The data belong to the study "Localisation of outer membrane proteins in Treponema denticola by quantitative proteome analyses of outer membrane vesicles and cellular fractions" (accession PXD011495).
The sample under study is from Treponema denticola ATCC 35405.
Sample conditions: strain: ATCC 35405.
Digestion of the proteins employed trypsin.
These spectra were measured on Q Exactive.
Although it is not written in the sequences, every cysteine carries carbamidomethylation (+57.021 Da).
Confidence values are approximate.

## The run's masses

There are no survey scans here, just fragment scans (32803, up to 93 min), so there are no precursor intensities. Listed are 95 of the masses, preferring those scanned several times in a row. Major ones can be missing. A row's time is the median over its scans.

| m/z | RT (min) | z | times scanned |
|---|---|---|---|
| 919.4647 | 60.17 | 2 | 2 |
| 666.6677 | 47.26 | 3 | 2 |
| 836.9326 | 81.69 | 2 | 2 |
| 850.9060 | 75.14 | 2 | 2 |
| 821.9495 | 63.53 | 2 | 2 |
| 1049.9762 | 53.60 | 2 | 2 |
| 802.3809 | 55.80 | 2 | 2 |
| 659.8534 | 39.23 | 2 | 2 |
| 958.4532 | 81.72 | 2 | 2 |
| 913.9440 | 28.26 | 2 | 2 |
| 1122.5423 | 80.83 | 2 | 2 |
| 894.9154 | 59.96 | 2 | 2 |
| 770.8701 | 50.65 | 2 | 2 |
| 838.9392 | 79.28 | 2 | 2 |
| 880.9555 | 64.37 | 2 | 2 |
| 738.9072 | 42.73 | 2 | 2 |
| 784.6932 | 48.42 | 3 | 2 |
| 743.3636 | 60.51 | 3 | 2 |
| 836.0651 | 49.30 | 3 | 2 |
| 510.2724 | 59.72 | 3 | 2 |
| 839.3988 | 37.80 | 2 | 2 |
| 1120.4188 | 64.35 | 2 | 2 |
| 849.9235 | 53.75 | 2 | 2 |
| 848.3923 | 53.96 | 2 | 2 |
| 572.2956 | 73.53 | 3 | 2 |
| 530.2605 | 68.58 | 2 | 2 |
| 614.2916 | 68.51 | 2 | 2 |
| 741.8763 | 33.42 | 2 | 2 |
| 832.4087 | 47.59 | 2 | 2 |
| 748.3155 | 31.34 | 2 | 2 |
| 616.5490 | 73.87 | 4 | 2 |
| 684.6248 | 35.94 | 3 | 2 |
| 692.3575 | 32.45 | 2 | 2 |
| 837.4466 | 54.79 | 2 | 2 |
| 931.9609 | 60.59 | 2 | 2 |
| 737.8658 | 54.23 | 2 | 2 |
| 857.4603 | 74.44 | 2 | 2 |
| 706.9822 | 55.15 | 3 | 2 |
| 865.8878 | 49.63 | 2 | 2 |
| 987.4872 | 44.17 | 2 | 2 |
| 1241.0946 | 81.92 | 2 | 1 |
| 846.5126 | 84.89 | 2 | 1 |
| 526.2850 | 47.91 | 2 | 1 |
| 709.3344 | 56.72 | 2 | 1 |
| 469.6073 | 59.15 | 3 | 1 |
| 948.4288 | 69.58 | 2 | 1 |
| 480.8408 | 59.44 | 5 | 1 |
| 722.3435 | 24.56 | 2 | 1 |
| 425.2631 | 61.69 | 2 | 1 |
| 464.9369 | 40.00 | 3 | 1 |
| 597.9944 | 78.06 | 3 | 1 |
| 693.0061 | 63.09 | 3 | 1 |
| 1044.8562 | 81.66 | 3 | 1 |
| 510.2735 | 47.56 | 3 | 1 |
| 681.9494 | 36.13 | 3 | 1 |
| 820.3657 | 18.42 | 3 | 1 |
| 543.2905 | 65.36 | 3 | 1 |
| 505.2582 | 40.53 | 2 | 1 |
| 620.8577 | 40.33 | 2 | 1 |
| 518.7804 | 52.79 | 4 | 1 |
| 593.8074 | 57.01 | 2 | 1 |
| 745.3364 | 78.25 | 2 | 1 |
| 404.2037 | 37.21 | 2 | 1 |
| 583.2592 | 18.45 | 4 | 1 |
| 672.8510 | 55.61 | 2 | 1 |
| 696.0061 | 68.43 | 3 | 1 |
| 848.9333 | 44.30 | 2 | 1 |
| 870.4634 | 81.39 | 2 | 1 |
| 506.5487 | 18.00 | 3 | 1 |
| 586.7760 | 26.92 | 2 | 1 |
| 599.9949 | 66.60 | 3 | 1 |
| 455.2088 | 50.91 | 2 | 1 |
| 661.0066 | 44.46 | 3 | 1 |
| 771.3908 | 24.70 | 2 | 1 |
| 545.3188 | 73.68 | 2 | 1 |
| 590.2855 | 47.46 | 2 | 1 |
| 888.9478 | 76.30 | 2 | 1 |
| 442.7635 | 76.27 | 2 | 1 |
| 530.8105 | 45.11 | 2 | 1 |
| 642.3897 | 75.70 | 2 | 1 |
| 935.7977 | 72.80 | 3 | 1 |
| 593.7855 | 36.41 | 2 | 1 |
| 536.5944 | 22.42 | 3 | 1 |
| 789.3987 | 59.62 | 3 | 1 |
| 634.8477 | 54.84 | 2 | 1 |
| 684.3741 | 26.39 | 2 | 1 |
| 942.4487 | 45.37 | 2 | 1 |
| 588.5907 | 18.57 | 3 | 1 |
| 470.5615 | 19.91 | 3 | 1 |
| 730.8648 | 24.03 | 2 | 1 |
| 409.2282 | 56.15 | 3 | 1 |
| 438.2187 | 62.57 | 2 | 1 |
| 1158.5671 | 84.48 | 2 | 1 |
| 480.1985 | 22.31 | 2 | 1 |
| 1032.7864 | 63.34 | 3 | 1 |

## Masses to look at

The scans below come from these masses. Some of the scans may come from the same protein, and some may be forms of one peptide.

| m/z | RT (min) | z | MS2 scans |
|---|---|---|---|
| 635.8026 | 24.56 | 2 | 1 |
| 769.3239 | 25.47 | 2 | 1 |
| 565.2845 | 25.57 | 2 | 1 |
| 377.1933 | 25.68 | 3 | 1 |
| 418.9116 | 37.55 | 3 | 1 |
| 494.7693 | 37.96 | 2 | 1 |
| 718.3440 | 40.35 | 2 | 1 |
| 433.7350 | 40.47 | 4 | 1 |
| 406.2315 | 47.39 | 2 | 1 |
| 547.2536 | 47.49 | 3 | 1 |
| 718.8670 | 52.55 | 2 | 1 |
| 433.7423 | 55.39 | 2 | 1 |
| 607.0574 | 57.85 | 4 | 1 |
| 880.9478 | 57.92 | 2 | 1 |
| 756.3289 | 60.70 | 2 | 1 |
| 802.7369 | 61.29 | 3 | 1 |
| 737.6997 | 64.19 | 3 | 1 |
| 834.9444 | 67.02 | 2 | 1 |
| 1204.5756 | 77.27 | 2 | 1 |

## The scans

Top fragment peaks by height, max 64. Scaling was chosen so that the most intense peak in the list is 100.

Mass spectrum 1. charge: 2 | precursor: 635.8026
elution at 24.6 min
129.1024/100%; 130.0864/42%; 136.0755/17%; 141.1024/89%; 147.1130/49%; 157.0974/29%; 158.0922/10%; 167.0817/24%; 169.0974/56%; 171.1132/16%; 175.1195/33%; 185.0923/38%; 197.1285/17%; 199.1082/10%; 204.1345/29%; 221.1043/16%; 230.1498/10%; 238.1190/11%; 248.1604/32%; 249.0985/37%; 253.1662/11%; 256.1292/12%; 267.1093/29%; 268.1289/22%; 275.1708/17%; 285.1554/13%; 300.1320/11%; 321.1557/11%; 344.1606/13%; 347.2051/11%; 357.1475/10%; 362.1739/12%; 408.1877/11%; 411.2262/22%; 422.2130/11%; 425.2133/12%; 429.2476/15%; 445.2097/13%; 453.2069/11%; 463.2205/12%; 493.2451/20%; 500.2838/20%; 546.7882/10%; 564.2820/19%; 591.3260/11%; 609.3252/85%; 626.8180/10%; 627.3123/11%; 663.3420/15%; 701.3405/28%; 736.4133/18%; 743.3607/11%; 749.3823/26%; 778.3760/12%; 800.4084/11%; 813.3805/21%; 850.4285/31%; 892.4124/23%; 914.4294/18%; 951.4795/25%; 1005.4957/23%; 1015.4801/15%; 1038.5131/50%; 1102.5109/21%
Possible sequences:
* APSTTGM(+15.99)PTYTK, probability 0.99
Protein: Lipoprotein (TDE_1693, Q73M18)
Fragment assignments: 129.10 -> y1-H2O; 130.09 -> y1-NH3; 136.08 -> imm(Y); 141.10 -> a2; 147.11 -> y1; 169.10 -> b2; 230.15 -> y2-H2O; 238.12 -> b3-H2O; 248.16 -> y2; 256.13 -> b3; 344.16 -> PTY-H2O internal; 362.17 -> PTY internal; 411.23 -> y3; 463.22 -> PTYT internal; 609.33 -> y5; 749.38 -> y7-CH4SO; 813.38 -> y7; 850.43 -> y8-CH4SO; 914.43 -> y8; 951.48 -> y9-CH4SO; 1015.48 -> y9; 1038.51 -> y10-CH4SO; 1102.51 -> y10

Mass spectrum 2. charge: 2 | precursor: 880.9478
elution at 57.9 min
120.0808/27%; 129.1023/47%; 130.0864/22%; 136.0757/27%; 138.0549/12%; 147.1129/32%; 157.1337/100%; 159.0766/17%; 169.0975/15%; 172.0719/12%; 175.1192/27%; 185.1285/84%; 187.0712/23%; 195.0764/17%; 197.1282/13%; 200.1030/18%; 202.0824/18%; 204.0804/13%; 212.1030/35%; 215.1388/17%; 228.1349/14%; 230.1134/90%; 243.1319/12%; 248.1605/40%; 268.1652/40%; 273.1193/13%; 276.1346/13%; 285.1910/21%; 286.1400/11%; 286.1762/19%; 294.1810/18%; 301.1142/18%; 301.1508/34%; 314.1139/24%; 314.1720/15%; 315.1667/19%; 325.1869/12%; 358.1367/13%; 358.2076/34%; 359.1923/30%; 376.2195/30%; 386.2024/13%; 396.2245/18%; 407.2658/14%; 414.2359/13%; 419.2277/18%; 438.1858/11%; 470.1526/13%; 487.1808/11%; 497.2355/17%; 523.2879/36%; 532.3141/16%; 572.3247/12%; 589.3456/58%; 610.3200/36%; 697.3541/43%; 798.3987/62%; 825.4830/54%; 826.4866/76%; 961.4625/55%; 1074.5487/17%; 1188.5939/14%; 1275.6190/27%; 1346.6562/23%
Possible sequences: no confident match
Seems to contain ions of: DANGEVLSM(+15.99)PPVINSAK (2+, m/z 879.44): 147.11 -> y1; 187.07 -> b2; 301.11 -> b3; 358.14 -> b4; 419.23 -> y4; 487.18 -> b5; 825.48 -> y8

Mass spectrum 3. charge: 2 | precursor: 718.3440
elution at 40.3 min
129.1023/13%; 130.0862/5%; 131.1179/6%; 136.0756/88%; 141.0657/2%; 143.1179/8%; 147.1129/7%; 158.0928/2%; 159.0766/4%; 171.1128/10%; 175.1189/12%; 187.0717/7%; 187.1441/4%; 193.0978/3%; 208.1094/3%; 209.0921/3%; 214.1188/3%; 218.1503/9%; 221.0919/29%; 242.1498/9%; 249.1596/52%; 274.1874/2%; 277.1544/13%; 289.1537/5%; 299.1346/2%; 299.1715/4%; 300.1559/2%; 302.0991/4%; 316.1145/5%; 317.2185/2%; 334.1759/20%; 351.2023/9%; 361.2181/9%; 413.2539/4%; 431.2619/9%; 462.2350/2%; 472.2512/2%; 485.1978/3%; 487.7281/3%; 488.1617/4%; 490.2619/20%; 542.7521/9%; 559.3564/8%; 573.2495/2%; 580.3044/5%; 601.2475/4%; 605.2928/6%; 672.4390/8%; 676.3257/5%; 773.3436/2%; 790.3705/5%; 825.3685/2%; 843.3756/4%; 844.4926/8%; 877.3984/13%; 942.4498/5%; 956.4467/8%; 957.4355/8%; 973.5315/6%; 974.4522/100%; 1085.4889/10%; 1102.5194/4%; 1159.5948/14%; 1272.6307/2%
Possible sequences:
* YGLQPSNADESVR, probability 0.99
Protein: Sodium/glutamate symporter (TDE_0361, Q73QT2)
Fragment assignments: 136.08 -> imm(Y); 143.12 -> GL-CO internal; 158.09 -> y1-NH3; 159.08 -> AD-CO internal; 171.11 -> GL internal; 175.12 -> y1; 187.07 -> AD internal; 193.10 -> a2; 221.09 -> b2; 242.15 -> LQ internal; 274.19 -> y2; 299.13 -> PSN internal; 299.17 -> GLQ internal; 316.11 -> ADE internal; 334.18 -> b3; 361.22 -> y3; 462.24 -> b4; 472.25 -> y4-H2O; 485.20 -> PSNAD internal; 487.73 -> y9++; 490.26 -> y4; 542.75 -> y10-H2O++; 605.29 -> y5; 676.33 -> y6; 773.34 -> y7-NH3; 790.37 -> y7; 877.40 -> y8; 956.45 -> y9-H2O; 957.44 -> y9-NH3; 974.45 -> y9; 1085.49 -> y10-NH3; 1102.52 -> y10
Probable second peptide in the scan: YLGEEGDIKNVAK (2+, m/z 718.37): 147.11 -> y1; 218.15 -> y2; 277.15 -> b2; 317.22 -> y3; 431.26 -> y4; 559.36 -> y5; 672.44 -> y6; 844.49 -> y8; 973.53 -> y9; 1159.59 -> y11

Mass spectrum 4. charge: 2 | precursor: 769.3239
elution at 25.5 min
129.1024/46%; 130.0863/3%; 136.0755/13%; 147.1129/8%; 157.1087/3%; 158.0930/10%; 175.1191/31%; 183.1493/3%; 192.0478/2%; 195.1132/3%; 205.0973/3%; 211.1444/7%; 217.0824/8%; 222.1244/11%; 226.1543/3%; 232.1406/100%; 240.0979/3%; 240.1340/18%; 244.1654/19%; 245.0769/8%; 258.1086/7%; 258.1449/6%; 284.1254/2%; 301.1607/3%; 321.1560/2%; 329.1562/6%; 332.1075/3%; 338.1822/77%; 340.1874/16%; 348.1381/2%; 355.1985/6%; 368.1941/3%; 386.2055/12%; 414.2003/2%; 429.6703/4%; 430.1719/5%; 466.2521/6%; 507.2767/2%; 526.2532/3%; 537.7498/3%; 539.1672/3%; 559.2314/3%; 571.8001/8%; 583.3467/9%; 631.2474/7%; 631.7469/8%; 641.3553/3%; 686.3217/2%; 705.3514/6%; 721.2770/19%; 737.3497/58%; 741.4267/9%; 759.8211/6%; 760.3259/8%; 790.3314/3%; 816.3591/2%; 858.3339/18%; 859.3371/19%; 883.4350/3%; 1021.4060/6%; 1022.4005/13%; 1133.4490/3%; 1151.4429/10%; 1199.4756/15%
Possible sequences: unassigned

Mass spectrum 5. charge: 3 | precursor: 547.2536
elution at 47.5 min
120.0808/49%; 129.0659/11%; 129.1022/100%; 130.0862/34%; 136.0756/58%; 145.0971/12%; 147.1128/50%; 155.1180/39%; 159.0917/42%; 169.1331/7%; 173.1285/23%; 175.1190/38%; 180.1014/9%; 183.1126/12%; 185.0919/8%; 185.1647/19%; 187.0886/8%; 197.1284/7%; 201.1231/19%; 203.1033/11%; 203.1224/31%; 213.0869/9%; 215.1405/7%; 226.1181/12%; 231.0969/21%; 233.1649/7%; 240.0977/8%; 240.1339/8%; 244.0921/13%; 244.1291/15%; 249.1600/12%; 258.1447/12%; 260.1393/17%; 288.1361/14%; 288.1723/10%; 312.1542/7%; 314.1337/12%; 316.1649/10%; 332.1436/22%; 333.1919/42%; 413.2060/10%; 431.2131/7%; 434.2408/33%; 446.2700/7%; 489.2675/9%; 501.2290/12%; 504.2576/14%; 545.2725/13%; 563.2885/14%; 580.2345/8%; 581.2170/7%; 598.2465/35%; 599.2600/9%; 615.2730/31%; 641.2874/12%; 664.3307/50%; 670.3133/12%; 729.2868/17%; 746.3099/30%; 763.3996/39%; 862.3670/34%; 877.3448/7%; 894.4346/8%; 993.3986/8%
Possible sequences:
* KDQENMMVTETWK, probability 0.99
Protein: Lipoprotein (TDE_1693, Q73M18)
Fragment assignments: 129.10 -> y1-H2O; 130.09 -> y1-NH3; 147.11 -> y1; 159.09 -> imm(W); 226.12 -> b2-H2O; 244.13 -> b2; 314.13 -> TET-H2O internal; 316.16 -> y2-NH3; 332.14 -> TET internal; 333.19 -> y2; 431.21 -> VTET internal; 434.24 -> y3; 501.23 -> b4; 545.27 -> y4-H2O; 563.29 -> y4; 598.25 -> b5-NH3; 615.27 -> b5; 664.33 -> y5; 729.29 -> b6-NH3; 746.31 -> b6; 763.40 -> y6; 877.34 -> b7; 894.43 -> y7

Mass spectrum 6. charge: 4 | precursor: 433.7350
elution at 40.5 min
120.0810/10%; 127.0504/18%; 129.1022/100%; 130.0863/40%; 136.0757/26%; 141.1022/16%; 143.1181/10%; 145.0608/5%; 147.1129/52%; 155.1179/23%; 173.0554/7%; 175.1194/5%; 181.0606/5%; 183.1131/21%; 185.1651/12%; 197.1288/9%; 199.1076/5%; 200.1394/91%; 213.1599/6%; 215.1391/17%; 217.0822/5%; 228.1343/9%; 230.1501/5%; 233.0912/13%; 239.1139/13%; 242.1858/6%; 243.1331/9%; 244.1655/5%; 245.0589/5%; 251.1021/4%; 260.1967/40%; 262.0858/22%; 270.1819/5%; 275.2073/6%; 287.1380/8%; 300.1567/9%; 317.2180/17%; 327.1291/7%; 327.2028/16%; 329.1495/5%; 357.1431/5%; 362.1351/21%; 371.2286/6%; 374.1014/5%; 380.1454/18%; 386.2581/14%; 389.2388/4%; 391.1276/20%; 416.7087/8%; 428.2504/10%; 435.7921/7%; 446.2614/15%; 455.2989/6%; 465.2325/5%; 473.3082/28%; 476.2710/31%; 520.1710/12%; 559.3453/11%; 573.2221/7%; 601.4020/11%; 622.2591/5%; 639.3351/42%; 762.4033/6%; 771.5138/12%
Possible sequences: unidentified

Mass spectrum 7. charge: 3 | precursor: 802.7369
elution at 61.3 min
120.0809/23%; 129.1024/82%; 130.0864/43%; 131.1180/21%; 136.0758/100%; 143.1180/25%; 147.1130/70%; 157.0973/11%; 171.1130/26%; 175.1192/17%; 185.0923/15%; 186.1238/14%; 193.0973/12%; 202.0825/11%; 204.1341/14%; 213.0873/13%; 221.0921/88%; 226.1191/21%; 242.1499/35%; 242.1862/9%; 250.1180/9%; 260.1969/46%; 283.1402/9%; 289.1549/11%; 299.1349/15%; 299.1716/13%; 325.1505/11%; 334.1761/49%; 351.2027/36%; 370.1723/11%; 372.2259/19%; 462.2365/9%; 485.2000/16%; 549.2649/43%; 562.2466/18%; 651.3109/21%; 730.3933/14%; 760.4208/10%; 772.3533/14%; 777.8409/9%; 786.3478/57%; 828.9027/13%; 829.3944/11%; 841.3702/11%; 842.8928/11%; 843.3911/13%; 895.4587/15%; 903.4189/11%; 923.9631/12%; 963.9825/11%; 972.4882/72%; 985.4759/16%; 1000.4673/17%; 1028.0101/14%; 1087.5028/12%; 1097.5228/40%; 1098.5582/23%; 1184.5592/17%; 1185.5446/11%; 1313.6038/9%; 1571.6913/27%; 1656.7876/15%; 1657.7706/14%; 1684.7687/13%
Possible sequences:
* YGLQPSNADESVRIDESGNIIK at M+1, probability 0.90
Protein: Sodium/glutamate symporter (TDE_0361, Q73QT2)
Fragment assignments: 129.10 -> y1-H2O; 130.09 -> y1-NH3; 136.08 -> imm(Y); 147.11 -> y1; 193.10 -> a2; 221.09 -> b2; 242.19 -> y2-H2O; 260.20 -> y2; 299.13 -> PSN internal; 299.17 -> GLQ internal; 334.18 -> b3; 370.17 -> PSNA internal; 462.24 -> b4; 485.20 -> PSNAD internal; 730.39 -> y13++; 760.42 -> y7; 923.96 -> y17++; 963.98 -> y18-NH3++; 972.49 -> y18++; 1028.01 -> y19-NH3++

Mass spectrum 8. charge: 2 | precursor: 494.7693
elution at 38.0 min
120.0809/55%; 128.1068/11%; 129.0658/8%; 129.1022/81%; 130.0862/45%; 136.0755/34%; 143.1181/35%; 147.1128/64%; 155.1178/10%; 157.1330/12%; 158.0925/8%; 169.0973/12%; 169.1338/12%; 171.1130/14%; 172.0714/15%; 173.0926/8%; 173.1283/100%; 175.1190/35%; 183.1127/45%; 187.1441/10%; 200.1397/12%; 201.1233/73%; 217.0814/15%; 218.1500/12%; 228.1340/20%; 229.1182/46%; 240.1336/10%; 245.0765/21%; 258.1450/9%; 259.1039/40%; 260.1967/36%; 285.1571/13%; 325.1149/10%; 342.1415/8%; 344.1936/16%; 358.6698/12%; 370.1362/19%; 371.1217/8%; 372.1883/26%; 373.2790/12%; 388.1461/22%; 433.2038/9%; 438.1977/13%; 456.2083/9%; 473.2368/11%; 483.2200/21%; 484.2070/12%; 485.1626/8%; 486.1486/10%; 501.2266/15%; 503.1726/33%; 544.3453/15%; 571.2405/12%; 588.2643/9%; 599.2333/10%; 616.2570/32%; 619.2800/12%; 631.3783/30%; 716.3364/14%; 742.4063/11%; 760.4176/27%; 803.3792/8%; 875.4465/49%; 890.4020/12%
Possible sequences:
* IDESGNIIK, probability 0.99
Protein: Sodium/glutamate symporter (TDE_0361, Q73QT2)
Fragment assignments: 129.10 -> y1-H2O; 130.09 -> y1-NH3; 147.11 -> y1; 201.12 -> a2; 229.12 -> b2; 259.10 -> SGN internal; 260.20 -> y2; 285.16 -> GNI internal; 372.19 -> SGNI internal; 373.28 -> y3; 388.15 -> ESGN internal; 484.21 -> b5-H2O; 544.35 -> y5; 588.26 -> a6; 599.23 -> b6-NH3; 616.26 -> b6; 631.38 -> y6; 742.41 -> y7-H2O; 760.42 -> y7; 875.45 -> y8
Probable second peptide in the scan: VSSPWEER (2+, m/z 495.24): 175.12 -> y1; 433.20 -> y3; 619.28 -> y4; 716.34 -> y5; 890.40 -> y7

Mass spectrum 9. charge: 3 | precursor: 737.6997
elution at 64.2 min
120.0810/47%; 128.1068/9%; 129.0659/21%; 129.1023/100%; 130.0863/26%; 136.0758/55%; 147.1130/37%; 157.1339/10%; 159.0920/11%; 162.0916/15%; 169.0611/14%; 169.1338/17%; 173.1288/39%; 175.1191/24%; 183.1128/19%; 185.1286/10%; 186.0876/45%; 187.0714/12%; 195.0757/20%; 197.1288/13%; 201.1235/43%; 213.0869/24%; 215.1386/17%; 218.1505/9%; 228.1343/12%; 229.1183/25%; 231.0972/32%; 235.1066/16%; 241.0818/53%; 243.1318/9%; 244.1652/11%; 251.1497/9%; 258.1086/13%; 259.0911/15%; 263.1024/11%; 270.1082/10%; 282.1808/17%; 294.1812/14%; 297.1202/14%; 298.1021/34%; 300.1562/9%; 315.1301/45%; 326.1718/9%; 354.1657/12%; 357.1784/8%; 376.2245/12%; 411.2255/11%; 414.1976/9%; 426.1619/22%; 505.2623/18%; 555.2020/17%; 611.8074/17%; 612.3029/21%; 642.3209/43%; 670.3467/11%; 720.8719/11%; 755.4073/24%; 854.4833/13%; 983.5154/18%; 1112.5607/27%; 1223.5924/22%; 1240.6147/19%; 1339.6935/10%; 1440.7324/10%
Possible sequences:
* EEGQEVVTVQEEVIHEASAK, probability 0.99
Protein: Sodium/glutamate symporter (TDE_0361, Q73QT2)
Fragment assignments: 129.10 -> y1-H2O; 130.09 -> y1-NH3; 147.11 -> y1; 169.06 -> EG-H2O internal; 186.09 -> GQ internal; 187.07 -> EG internal; 201.12 -> y2-NH3; 218.15 -> y2; 228.13 -> VQ internal; 229.12 -> EV internal; 231.10 -> a2; 241.08 -> b2-H2O; 251.15 -> IH internal; 258.11 -> QE internal; 259.09 -> b2; 297.12 -> EGQ-H2O internal; 298.10 -> b3-H2O; 315.13 -> EGQ internal; 357.18 -> QEV internal; 414.20 -> GQEV internal; 426.16 -> b4-H2O; 505.26 -> y5; 555.20 -> b5-H2O; 611.81 -> y11-H2O++; 612.30 -> y11-NH3++; 642.32 -> y6; 670.35 -> y12++; 720.87 -> y13++; 755.41 -> y7; 854.48 -> y8; 983.52 -> y9; 1112.56 -> y10; 1223.59 -> y11-NH3; 1240.61 -> y11; 1339.69 -> y12; 1440.73 -> y13

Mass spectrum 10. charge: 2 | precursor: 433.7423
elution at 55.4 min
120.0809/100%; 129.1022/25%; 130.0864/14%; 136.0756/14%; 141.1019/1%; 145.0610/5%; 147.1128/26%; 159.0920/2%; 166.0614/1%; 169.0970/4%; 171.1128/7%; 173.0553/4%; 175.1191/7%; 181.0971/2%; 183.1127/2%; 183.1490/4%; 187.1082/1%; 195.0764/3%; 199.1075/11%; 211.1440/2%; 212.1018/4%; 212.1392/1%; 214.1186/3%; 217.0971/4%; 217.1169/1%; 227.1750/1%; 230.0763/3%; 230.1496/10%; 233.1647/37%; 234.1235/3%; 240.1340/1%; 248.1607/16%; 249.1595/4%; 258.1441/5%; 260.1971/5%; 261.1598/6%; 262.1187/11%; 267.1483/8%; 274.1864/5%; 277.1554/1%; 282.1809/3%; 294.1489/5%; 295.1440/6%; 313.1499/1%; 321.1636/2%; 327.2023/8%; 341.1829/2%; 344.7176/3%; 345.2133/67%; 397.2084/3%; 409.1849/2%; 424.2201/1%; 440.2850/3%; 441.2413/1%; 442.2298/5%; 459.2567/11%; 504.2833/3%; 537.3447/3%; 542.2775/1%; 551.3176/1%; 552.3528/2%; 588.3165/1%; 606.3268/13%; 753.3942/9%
Possible sequences:
* LFFNPTK, probability 0.99
Protein: Sodium/glutamate symporter (TDE_0361, Q73QT2)
Fragment assignments: 120.08 -> imm(F); 129.10 -> y1-H2O; 130.09 -> y1-NH3; 147.11 -> y1; 171.11 -> PT-CO internal; 181.10 -> PT-H2O internal; 199.11 -> PT internal; 212.10 -> NP internal; 230.15 -> y2-H2O; 233.16 -> a2; 234.12 -> FN-CO internal; 248.16 -> y2; 261.16 -> b2; 262.12 -> FN internal; 267.15 -> FF-CO internal; 295.14 -> FF internal; 313.15 -> NPT internal; 327.20 -> y3-H2O; 345.21 -> y3; 409.18 -> FFN internal; 441.24 -> y4-H2O; 442.23 -> y4-NH3; 459.26 -> y4; 588.32 -> y5-H2O; 606.33 -> y5; 753.39 -> y6

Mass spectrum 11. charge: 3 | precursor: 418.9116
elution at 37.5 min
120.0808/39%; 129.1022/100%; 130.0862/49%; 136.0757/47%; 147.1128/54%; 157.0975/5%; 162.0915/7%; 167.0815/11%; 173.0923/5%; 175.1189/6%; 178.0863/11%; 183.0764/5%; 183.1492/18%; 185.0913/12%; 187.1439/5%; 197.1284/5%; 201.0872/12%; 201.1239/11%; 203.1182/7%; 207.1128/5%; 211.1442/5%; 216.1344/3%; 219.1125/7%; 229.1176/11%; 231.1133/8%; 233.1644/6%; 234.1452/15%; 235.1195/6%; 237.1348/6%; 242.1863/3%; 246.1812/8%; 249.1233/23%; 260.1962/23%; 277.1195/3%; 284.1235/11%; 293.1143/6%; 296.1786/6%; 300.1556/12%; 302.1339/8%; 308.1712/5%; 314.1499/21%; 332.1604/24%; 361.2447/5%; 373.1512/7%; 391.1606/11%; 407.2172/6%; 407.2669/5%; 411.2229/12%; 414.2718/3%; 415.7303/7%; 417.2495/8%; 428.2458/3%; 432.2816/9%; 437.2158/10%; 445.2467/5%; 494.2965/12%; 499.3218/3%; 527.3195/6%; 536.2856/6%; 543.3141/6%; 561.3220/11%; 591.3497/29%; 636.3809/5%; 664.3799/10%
Possible sequences:
* KVEAVHPSFIK, probability 0.99
Protein: Sodium/glutamate symporter (TDE_0361, Q73QT2)
Fragment assignments: 120.08 -> imm(F); 129.10 -> y1-H2O; 130.09 -> y1-NH3; 147.11 -> y1; 211.14 -> b2-NH3; 242.19 -> y2-H2O; 260.20 -> y2; 296.18 -> y5++; 300.16 -> VEA internal; 308.17 -> AVH internal; 314.15 -> PSF-H2O internal; 332.16 -> PSF internal; 407.27 -> y3; 411.22 -> b4-NH3; 415.73 -> b8-H2O++; 428.25 -> b4; 437.22 -> EAVH internal; 445.25 -> PSFI internal; 494.30 -> y4; 499.32 -> a5; 527.32 -> b5; 591.35 -> y5; 636.38 -> a6; 664.38 -> b6

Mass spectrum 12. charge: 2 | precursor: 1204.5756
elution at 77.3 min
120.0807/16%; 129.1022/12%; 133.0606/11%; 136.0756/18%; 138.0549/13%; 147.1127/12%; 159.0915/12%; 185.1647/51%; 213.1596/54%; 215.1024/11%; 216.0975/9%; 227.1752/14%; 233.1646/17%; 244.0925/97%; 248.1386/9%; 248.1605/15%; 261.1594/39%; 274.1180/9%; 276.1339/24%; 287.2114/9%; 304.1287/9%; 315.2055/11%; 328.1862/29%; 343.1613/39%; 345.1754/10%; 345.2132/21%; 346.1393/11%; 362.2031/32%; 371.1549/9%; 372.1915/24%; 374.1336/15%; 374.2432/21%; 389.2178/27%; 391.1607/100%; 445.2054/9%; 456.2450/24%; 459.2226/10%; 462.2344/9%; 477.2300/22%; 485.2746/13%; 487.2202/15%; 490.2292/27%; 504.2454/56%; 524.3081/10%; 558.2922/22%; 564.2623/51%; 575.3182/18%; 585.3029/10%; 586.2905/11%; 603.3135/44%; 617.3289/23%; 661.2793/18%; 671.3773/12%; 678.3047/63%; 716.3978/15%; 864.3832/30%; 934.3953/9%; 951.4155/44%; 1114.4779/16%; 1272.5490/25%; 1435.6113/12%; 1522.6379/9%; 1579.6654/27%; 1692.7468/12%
Possible sequences:
* IVDQFLLGSYGTYSWNSDNTK, probability 0.99
Protein: Lipoprotein (TDE_1693, Q73M18)
Fragment assignments: 120.08 -> imm(F); 129.10 -> y1-H2O; 136.08 -> imm(Y); 147.11 -> y1; 159.09 -> imm(W); 185.16 -> a2; 213.16 -> b2; 215.10 -> VD internal; 216.10 -> NT internal; 227.18 -> LL internal; 233.16 -> FL-CO internal; 244.09 -> DQ internal; 248.14 -> QF-CO internal; 248.16 -> y2; 261.16 -> FL internal; 274.12 -> SW internal; 276.13 -> QF internal; 328.19 -> b3; 343.16 -> VDQ internal; 345.18 -> y3-NH3; 362.20 -> y3; 374.24 -> FLL internal; 389.22 -> QFL internal; 391.16 -> DQF internal; 456.25 -> b4; 459.22 -> y4-H2O; 477.23 -> y4; 490.23 -> VDQF internal; 504.25 -> DQFL internal; 564.26 -> y5; 575.32 -> a5; 585.30 -> b5-H2O; 586.29 -> b5-NH3; 603.31 -> b5; 661.28 -> y6-NH3; 678.30 -> y6; 716.40 -> b6; 864.38 -> y7; 934.40 -> y8-NH3; 951.42 -> y8; 1114.48 -> y9; 1272.55 -> y11; 1435.61 -> y12; 1522.64 -> y13; 1579.67 -> y14; 1692.75 -> y15

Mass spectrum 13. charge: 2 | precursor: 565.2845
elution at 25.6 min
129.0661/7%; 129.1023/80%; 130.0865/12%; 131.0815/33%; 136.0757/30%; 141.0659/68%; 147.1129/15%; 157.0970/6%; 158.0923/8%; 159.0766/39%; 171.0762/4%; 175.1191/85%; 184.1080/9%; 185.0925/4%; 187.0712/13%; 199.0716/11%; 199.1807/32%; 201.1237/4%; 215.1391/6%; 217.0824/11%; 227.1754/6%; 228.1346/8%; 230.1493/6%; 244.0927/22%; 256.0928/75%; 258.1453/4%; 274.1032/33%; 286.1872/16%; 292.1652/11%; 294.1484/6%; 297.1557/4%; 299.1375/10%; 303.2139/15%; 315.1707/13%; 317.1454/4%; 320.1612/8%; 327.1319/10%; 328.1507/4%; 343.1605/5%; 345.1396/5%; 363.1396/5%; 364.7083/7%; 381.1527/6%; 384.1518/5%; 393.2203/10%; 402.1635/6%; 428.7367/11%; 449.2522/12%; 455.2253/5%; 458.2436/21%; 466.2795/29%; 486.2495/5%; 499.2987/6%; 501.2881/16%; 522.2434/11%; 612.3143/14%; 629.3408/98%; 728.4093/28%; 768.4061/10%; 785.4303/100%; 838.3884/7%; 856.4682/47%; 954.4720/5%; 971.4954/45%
Possible sequences:
* GTDAGVYYKR, probability 0.99
Protein: Lipoprotein (TDE_1693, Q73M18)
Fragment assignments: 129.07 -> AG internal; 129.10 -> GV-CO internal; 131.08 -> a2; 136.08 -> imm(Y); 141.07 -> b2-H2O; 157.10 -> GV internal; 158.09 -> y1-NH3; 159.08 -> b2; 175.12 -> y1; 187.07 -> DA internal; 199.07 -> TD-H2O internal; 217.08 -> TD internal; 228.13 -> AGV internal; 244.09 -> DAG internal; 256.09 -> b3-H2O; 274.10 -> b3; 286.19 -> y2-NH3; 292.17 -> YK internal; 303.21 -> y2; 317.15 -> a4; 320.16 -> GVY internal; 327.13 -> b4-H2O; 343.16 -> DAGV internal; 345.14 -> b4; 364.71 -> y5++; 384.15 -> b5-H2O; 393.22 -> y6++; 402.16 -> b5; 428.74 -> y7++; 449.25 -> y3-NH3; 466.28 -> y3; 486.25 -> y8++; 612.31 -> y4-NH3; 629.34 -> y4; 728.41 -> y5; 768.41 -> y6-NH3; 785.43 -> y6; 856.47 -> y7; 954.47 -> y8-NH3; 971.50 -> y8

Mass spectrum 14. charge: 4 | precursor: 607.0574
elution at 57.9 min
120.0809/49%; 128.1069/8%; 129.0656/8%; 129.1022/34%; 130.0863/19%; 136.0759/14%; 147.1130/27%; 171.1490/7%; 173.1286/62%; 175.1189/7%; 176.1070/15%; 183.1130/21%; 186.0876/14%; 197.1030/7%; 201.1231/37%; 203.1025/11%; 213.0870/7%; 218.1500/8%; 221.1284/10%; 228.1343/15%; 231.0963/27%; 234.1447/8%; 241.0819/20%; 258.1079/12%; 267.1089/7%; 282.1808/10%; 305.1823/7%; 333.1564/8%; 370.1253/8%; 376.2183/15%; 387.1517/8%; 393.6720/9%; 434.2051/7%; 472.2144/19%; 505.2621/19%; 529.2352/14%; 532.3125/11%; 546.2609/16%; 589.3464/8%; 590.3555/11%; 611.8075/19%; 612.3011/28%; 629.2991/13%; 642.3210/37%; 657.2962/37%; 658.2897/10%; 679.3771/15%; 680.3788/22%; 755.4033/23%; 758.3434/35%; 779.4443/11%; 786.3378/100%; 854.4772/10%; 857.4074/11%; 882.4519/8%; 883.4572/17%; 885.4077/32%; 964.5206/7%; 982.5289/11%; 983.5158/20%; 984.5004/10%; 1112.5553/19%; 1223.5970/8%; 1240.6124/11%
Possible sequences:
* GREEGQEVVTVQEEVIHEASAK at M+1, probability 0.99
Protein: Sodium/glutamate symporter (TDE_0361, Q73QT2)
Fragment assignments: 129.10 -> y1-H2O; 130.09 -> y1-NH3; 147.11 -> y1; 186.09 -> GQ internal; 197.10 -> b2-NH3; 201.12 -> y2-NH3; 218.15 -> y2; 228.13 -> VQ internal; 258.11 -> QE internal; 267.11 -> HE internal; 305.18 -> y3; 376.22 -> y4; 387.15 -> QEE internal; 393.67 -> b7++; 434.21 -> b8-H2O++; 472.21 -> b4; 505.26 -> y5; 529.24 -> b5; 611.81 -> y11-H2O++; 612.30 -> y11-NH3++; 629.30 -> a6; 642.32 -> y6; 657.30 -> b6; 755.40 -> y7; 758.34 -> a7; 786.34 -> b7; 854.48 -> y8; 857.41 -> a8; 885.41 -> b8; 983.52 -> y9; 1112.56 -> y10; 1223.60 -> y11-NH3; 1240.61 -> y11

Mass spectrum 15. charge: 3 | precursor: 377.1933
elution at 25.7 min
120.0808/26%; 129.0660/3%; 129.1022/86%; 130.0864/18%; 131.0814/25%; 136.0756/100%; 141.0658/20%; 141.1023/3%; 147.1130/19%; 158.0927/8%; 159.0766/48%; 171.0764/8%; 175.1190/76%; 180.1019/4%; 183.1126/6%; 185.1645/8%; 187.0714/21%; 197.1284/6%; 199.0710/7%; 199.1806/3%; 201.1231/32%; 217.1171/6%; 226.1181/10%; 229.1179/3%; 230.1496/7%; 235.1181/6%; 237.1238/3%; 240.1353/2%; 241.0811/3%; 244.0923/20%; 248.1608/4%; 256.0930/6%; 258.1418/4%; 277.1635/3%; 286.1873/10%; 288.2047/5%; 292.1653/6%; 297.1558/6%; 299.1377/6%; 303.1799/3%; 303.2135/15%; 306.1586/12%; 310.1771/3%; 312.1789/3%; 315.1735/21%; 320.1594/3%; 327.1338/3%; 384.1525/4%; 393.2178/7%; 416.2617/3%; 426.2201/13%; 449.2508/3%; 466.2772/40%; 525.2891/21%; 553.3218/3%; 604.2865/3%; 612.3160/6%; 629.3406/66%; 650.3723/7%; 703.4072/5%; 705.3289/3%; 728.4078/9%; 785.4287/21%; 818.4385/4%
Same neutral mass as scan 13, in a different charge state and at about the same time. The peaks in common include that scan's b2, y1, y2, y3, y4, y5, y6 and y6++.
Possible sequences:
* GTDAGVYYKR, probability 0.99
Protein: Lipoprotein (TDE_1693, Q73M18)
Fragment assignments: 129.07 -> AG internal; 131.08 -> a2; 136.08 -> imm(Y); 141.07 -> b2-H2O; 158.09 -> y1-NH3; 159.08 -> b2; 175.12 -> y1; 187.07 -> DA internal; 244.09 -> DAG internal; 256.09 -> b3-H2O; 286.19 -> y2-NH3; 292.17 -> YK internal; 299.14 -> YY-CO internal; 303.21 -> y2; 315.17 -> y4++; 320.16 -> GVY internal; 327.13 -> YY internal; 384.15 -> b5-H2O; 393.22 -> y6++; 449.25 -> y3-NH3; 466.28 -> y3; 612.32 -> y4-NH3; 629.34 -> y4; 728.41 -> y5; 785.43 -> y6

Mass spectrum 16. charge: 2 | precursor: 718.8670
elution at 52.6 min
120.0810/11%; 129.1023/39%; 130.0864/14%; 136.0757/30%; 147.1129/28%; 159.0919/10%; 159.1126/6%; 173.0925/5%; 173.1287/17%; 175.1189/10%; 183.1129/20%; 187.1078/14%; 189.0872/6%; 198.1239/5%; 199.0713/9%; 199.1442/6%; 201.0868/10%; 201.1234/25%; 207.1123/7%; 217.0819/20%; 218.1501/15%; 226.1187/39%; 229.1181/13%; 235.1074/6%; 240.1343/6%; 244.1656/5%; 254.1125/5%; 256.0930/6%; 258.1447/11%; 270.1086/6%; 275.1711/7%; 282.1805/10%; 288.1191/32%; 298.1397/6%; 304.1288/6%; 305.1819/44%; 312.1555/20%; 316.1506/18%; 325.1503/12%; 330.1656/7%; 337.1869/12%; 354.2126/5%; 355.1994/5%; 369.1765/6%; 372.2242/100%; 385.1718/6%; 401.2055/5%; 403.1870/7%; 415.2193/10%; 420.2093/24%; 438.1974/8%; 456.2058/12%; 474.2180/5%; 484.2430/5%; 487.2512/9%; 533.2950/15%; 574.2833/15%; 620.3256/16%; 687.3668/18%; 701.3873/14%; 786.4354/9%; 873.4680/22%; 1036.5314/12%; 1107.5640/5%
Possible sequences:
* ISEAYSVLSDPQK, probability 0.99
Protein: DnaJ domain protein (TDE_2086, Q73KY1)
Fragment assignments: 129.10 -> y1-H2O; 130.09 -> y1-NH3; 136.08 -> imm(Y); 147.11 -> y1; 159.11 -> SV-CO internal; 173.09 -> EA-CO internal; 173.13 -> a2; 183.11 -> b2-H2O; 187.11 -> SV internal; 189.09 -> SE-CO internal; 198.12 -> PQ-CO internal; 199.07 -> SE-H2O internal; 201.09 -> EA internal; 201.12 -> b2; 207.11 -> AY-CO internal; 217.08 -> SE internal; 226.12 -> PQ internal; 235.11 -> AY internal; 258.14 -> y2-NH3; 270.11 -> SEA-H2O internal; 275.17 -> y2; 288.12 -> SEA internal; 298.14 -> LSD-H2O internal; 312.16 -> b3-H2O; 316.15 -> LSD internal; 330.17 -> b3; 354.21 -> y3-H2O; 355.20 -> y3-NH3; 372.22 -> y3; 401.21 -> b4; 415.22 -> VLSD internal; 487.25 -> y4; 574.28 -> y5; 687.37 -> y6; 786.44 -> y7; 873.47 -> y8; 1036.53 -> y9; 1107.56 -> y10

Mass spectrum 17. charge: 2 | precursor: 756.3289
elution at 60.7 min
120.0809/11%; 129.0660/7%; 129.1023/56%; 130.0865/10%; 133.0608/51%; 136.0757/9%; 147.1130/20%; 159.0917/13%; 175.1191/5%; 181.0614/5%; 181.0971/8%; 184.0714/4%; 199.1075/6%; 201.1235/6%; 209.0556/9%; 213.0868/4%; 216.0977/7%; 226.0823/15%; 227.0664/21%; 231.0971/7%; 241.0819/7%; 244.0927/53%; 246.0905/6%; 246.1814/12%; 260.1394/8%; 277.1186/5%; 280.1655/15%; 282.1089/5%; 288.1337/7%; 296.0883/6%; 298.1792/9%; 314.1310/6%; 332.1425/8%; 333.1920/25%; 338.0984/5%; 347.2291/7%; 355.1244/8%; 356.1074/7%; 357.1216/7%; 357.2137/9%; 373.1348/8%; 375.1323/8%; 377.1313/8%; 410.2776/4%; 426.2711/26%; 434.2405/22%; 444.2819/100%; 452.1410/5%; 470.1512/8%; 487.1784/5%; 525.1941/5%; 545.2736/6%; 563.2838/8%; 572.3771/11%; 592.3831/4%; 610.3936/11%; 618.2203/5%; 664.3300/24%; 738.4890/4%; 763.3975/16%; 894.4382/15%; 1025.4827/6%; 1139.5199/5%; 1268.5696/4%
Compared with scan 5, the neutral mass is about 128.10 Da lighter. Shared peaks include scan 5's y1, y2, y3, y4, y5, y6 and y7. Shifted by that mass: that scan's b4 to 373.13 (b3 here), b5 to 487.18 (b4 here), b6 to 618.22 (b5 here).
Possible sequences:
* DQENMMVTETWK, probability 0.99
Protein: Lipoprotein (TDE_1693, Q73M18)
Fragment assignments: 129.10 -> y1-H2O; 130.09 -> y1-NH3; 147.11 -> y1; 159.09 -> imm(W); 216.10 -> a2; 226.08 -> b2-H2O; 227.07 -> b2-NH3; 244.09 -> b2; 332.14 -> TET internal; 333.19 -> y2; 355.12 -> b3-H2O; 356.11 -> b3-NH3; 357.12 -> ENM-H2O internal; 373.13 -> b3; 375.13 -> ENM internal; 377.13 -> NMM internal; 434.24 -> y3; 470.15 -> b4-NH3; 487.18 -> b4; 545.27 -> y4-H2O; 563.28 -> y4; 618.22 -> b5; 664.33 -> y5; 763.40 -> y6; 894.44 -> y7; 1025.48 -> y8; 1139.52 -> y9; 1268.57 -> y10

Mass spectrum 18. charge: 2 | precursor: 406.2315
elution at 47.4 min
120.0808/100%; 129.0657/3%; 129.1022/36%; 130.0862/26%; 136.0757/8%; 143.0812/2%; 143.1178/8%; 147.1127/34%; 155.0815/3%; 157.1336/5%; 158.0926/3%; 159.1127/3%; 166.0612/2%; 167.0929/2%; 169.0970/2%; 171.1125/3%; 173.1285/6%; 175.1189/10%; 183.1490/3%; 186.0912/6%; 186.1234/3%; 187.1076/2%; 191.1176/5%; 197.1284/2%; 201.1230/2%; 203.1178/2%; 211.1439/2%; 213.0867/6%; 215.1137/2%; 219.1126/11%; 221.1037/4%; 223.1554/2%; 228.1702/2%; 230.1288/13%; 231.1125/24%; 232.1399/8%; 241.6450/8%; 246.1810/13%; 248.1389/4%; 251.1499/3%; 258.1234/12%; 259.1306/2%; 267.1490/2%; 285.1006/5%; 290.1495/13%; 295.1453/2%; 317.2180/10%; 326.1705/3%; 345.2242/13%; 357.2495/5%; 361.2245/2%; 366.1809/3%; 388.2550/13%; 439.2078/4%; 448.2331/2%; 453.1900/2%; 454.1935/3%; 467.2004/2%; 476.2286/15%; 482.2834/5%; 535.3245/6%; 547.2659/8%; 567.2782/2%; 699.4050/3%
Possible sequences:
* QFFAAVK at M+1, probability 0.99
Protein: Lipoprotein (TDE_1693, Q73M18)
Fragment assignments: 120.08 -> imm(F); 129.10 -> y1-H2O; 130.09 -> y1-NH3; 143.08 -> AA internal; 143.12 -> AV-CO internal; 147.11 -> y1; 171.11 -> AV internal; 191.12 -> FA-CO internal; 219.11 -> FA internal; 228.17 -> y2-H2O; 246.18 -> y2; 248.14 -> a2; 258.12 -> b2-H2O; 267.15 -> FF-CO internal; 290.15 -> FAA internal; 295.15 -> FF internal; 317.22 -> y3; 366.18 -> FFA internal; 388.26 -> y4; 476.23 -> b4-H2O; 535.32 -> y5; 547.27 -> b5-H2O

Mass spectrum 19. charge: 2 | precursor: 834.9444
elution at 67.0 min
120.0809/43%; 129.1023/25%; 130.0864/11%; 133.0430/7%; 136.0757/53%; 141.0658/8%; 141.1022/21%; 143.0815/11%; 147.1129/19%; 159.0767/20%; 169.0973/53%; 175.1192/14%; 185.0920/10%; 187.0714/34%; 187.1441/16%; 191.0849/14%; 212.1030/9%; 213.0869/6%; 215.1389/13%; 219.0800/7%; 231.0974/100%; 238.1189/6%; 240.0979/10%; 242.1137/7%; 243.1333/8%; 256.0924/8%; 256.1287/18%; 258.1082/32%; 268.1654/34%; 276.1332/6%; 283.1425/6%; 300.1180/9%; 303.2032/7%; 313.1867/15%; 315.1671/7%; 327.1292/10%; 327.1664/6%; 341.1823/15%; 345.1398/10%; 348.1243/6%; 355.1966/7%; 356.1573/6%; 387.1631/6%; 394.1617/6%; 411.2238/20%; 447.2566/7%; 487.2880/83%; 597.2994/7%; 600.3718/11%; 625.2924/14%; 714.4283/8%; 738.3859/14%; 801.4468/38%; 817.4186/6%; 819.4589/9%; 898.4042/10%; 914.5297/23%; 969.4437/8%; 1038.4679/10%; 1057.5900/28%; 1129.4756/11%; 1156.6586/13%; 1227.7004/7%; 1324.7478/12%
Possible sequences: no reliable match
Seems to contain ions of: TLASDHLCACFYPD (2+, m/z 835.35): 215.14 -> b2; 231.10 -> y2; 394.16 -> y3; 625.29 -> b6; 898.40 -> b8; 969.44 -> b9; 1129.48 -> b10

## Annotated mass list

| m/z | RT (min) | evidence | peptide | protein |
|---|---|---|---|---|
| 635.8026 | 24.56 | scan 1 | APSTTGM(+15.99)PTYTK | Lipoprotein (Q73M18) |
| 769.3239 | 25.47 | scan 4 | no label | - |
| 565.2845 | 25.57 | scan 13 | GTDAGVYYKR | Lipoprotein (Q73M18) |
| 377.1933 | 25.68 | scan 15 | GTDAGVYYKR | Lipoprotein (Q73M18) |
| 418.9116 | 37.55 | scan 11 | KVEAVHPSFIK | Sodium/glutamate symporter (Q73QT2) |
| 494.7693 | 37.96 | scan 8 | IDESGNIIK | Sodium/glutamate symporter (Q73QT2) |
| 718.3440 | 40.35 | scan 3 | YGLQPSNADESVR | Sodium/glutamate symporter (Q73QT2) |
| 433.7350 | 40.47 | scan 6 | no label | - |
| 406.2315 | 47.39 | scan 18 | QFFAAVK at M+1 | Lipoprotein (Q73M18) |
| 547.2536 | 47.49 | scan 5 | KDQENMMVTETWK | Lipoprotein (Q73M18) |
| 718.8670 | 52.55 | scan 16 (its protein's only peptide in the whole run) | ISEAYSVLSDPQK | DnaJ domain protein (Q73KY1) (rests on one peptide) |
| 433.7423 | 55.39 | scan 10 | LFFNPTK | Sodium/glutamate symporter (Q73QT2) |
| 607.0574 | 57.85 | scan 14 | GREEGQEVVTVQEEVIHEASAK at M+1 | Sodium/glutamate symporter (Q73QT2) |
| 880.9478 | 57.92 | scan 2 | no label | - |
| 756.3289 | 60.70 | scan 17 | DQENMMVTETWK | Lipoprotein (Q73M18) |
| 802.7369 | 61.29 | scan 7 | YGLQPSNADESVRIDESGNIIK at M+1 | Sodium/glutamate symporter (Q73QT2) |
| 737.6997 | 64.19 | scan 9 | EEGQEVVTVQEEVIHEASAK | Sodium/glutamate symporter (Q73QT2) |
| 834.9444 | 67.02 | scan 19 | no label | - |
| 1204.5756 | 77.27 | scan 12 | IVDQFLLGSYGTYSWNSDNTK | Lipoprotein (Q73M18) |

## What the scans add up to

- Scans 1, 5, 12, 13, 15, 17 and 18: 6 peptides of Lipoprotein (TDE_1693, Q73M18). These scans cover residues 31-51, 162-180, 202-214 and 223-232 of its 262 residues.
- Scans 3, 7, 8, 9, 10, 11 and 14: 7 peptides of Sodium/glutamate symporter (TDE_0361, Q73QT2). These scans cover residues 187-208, 215-225 and 227-255 of its 457 residues.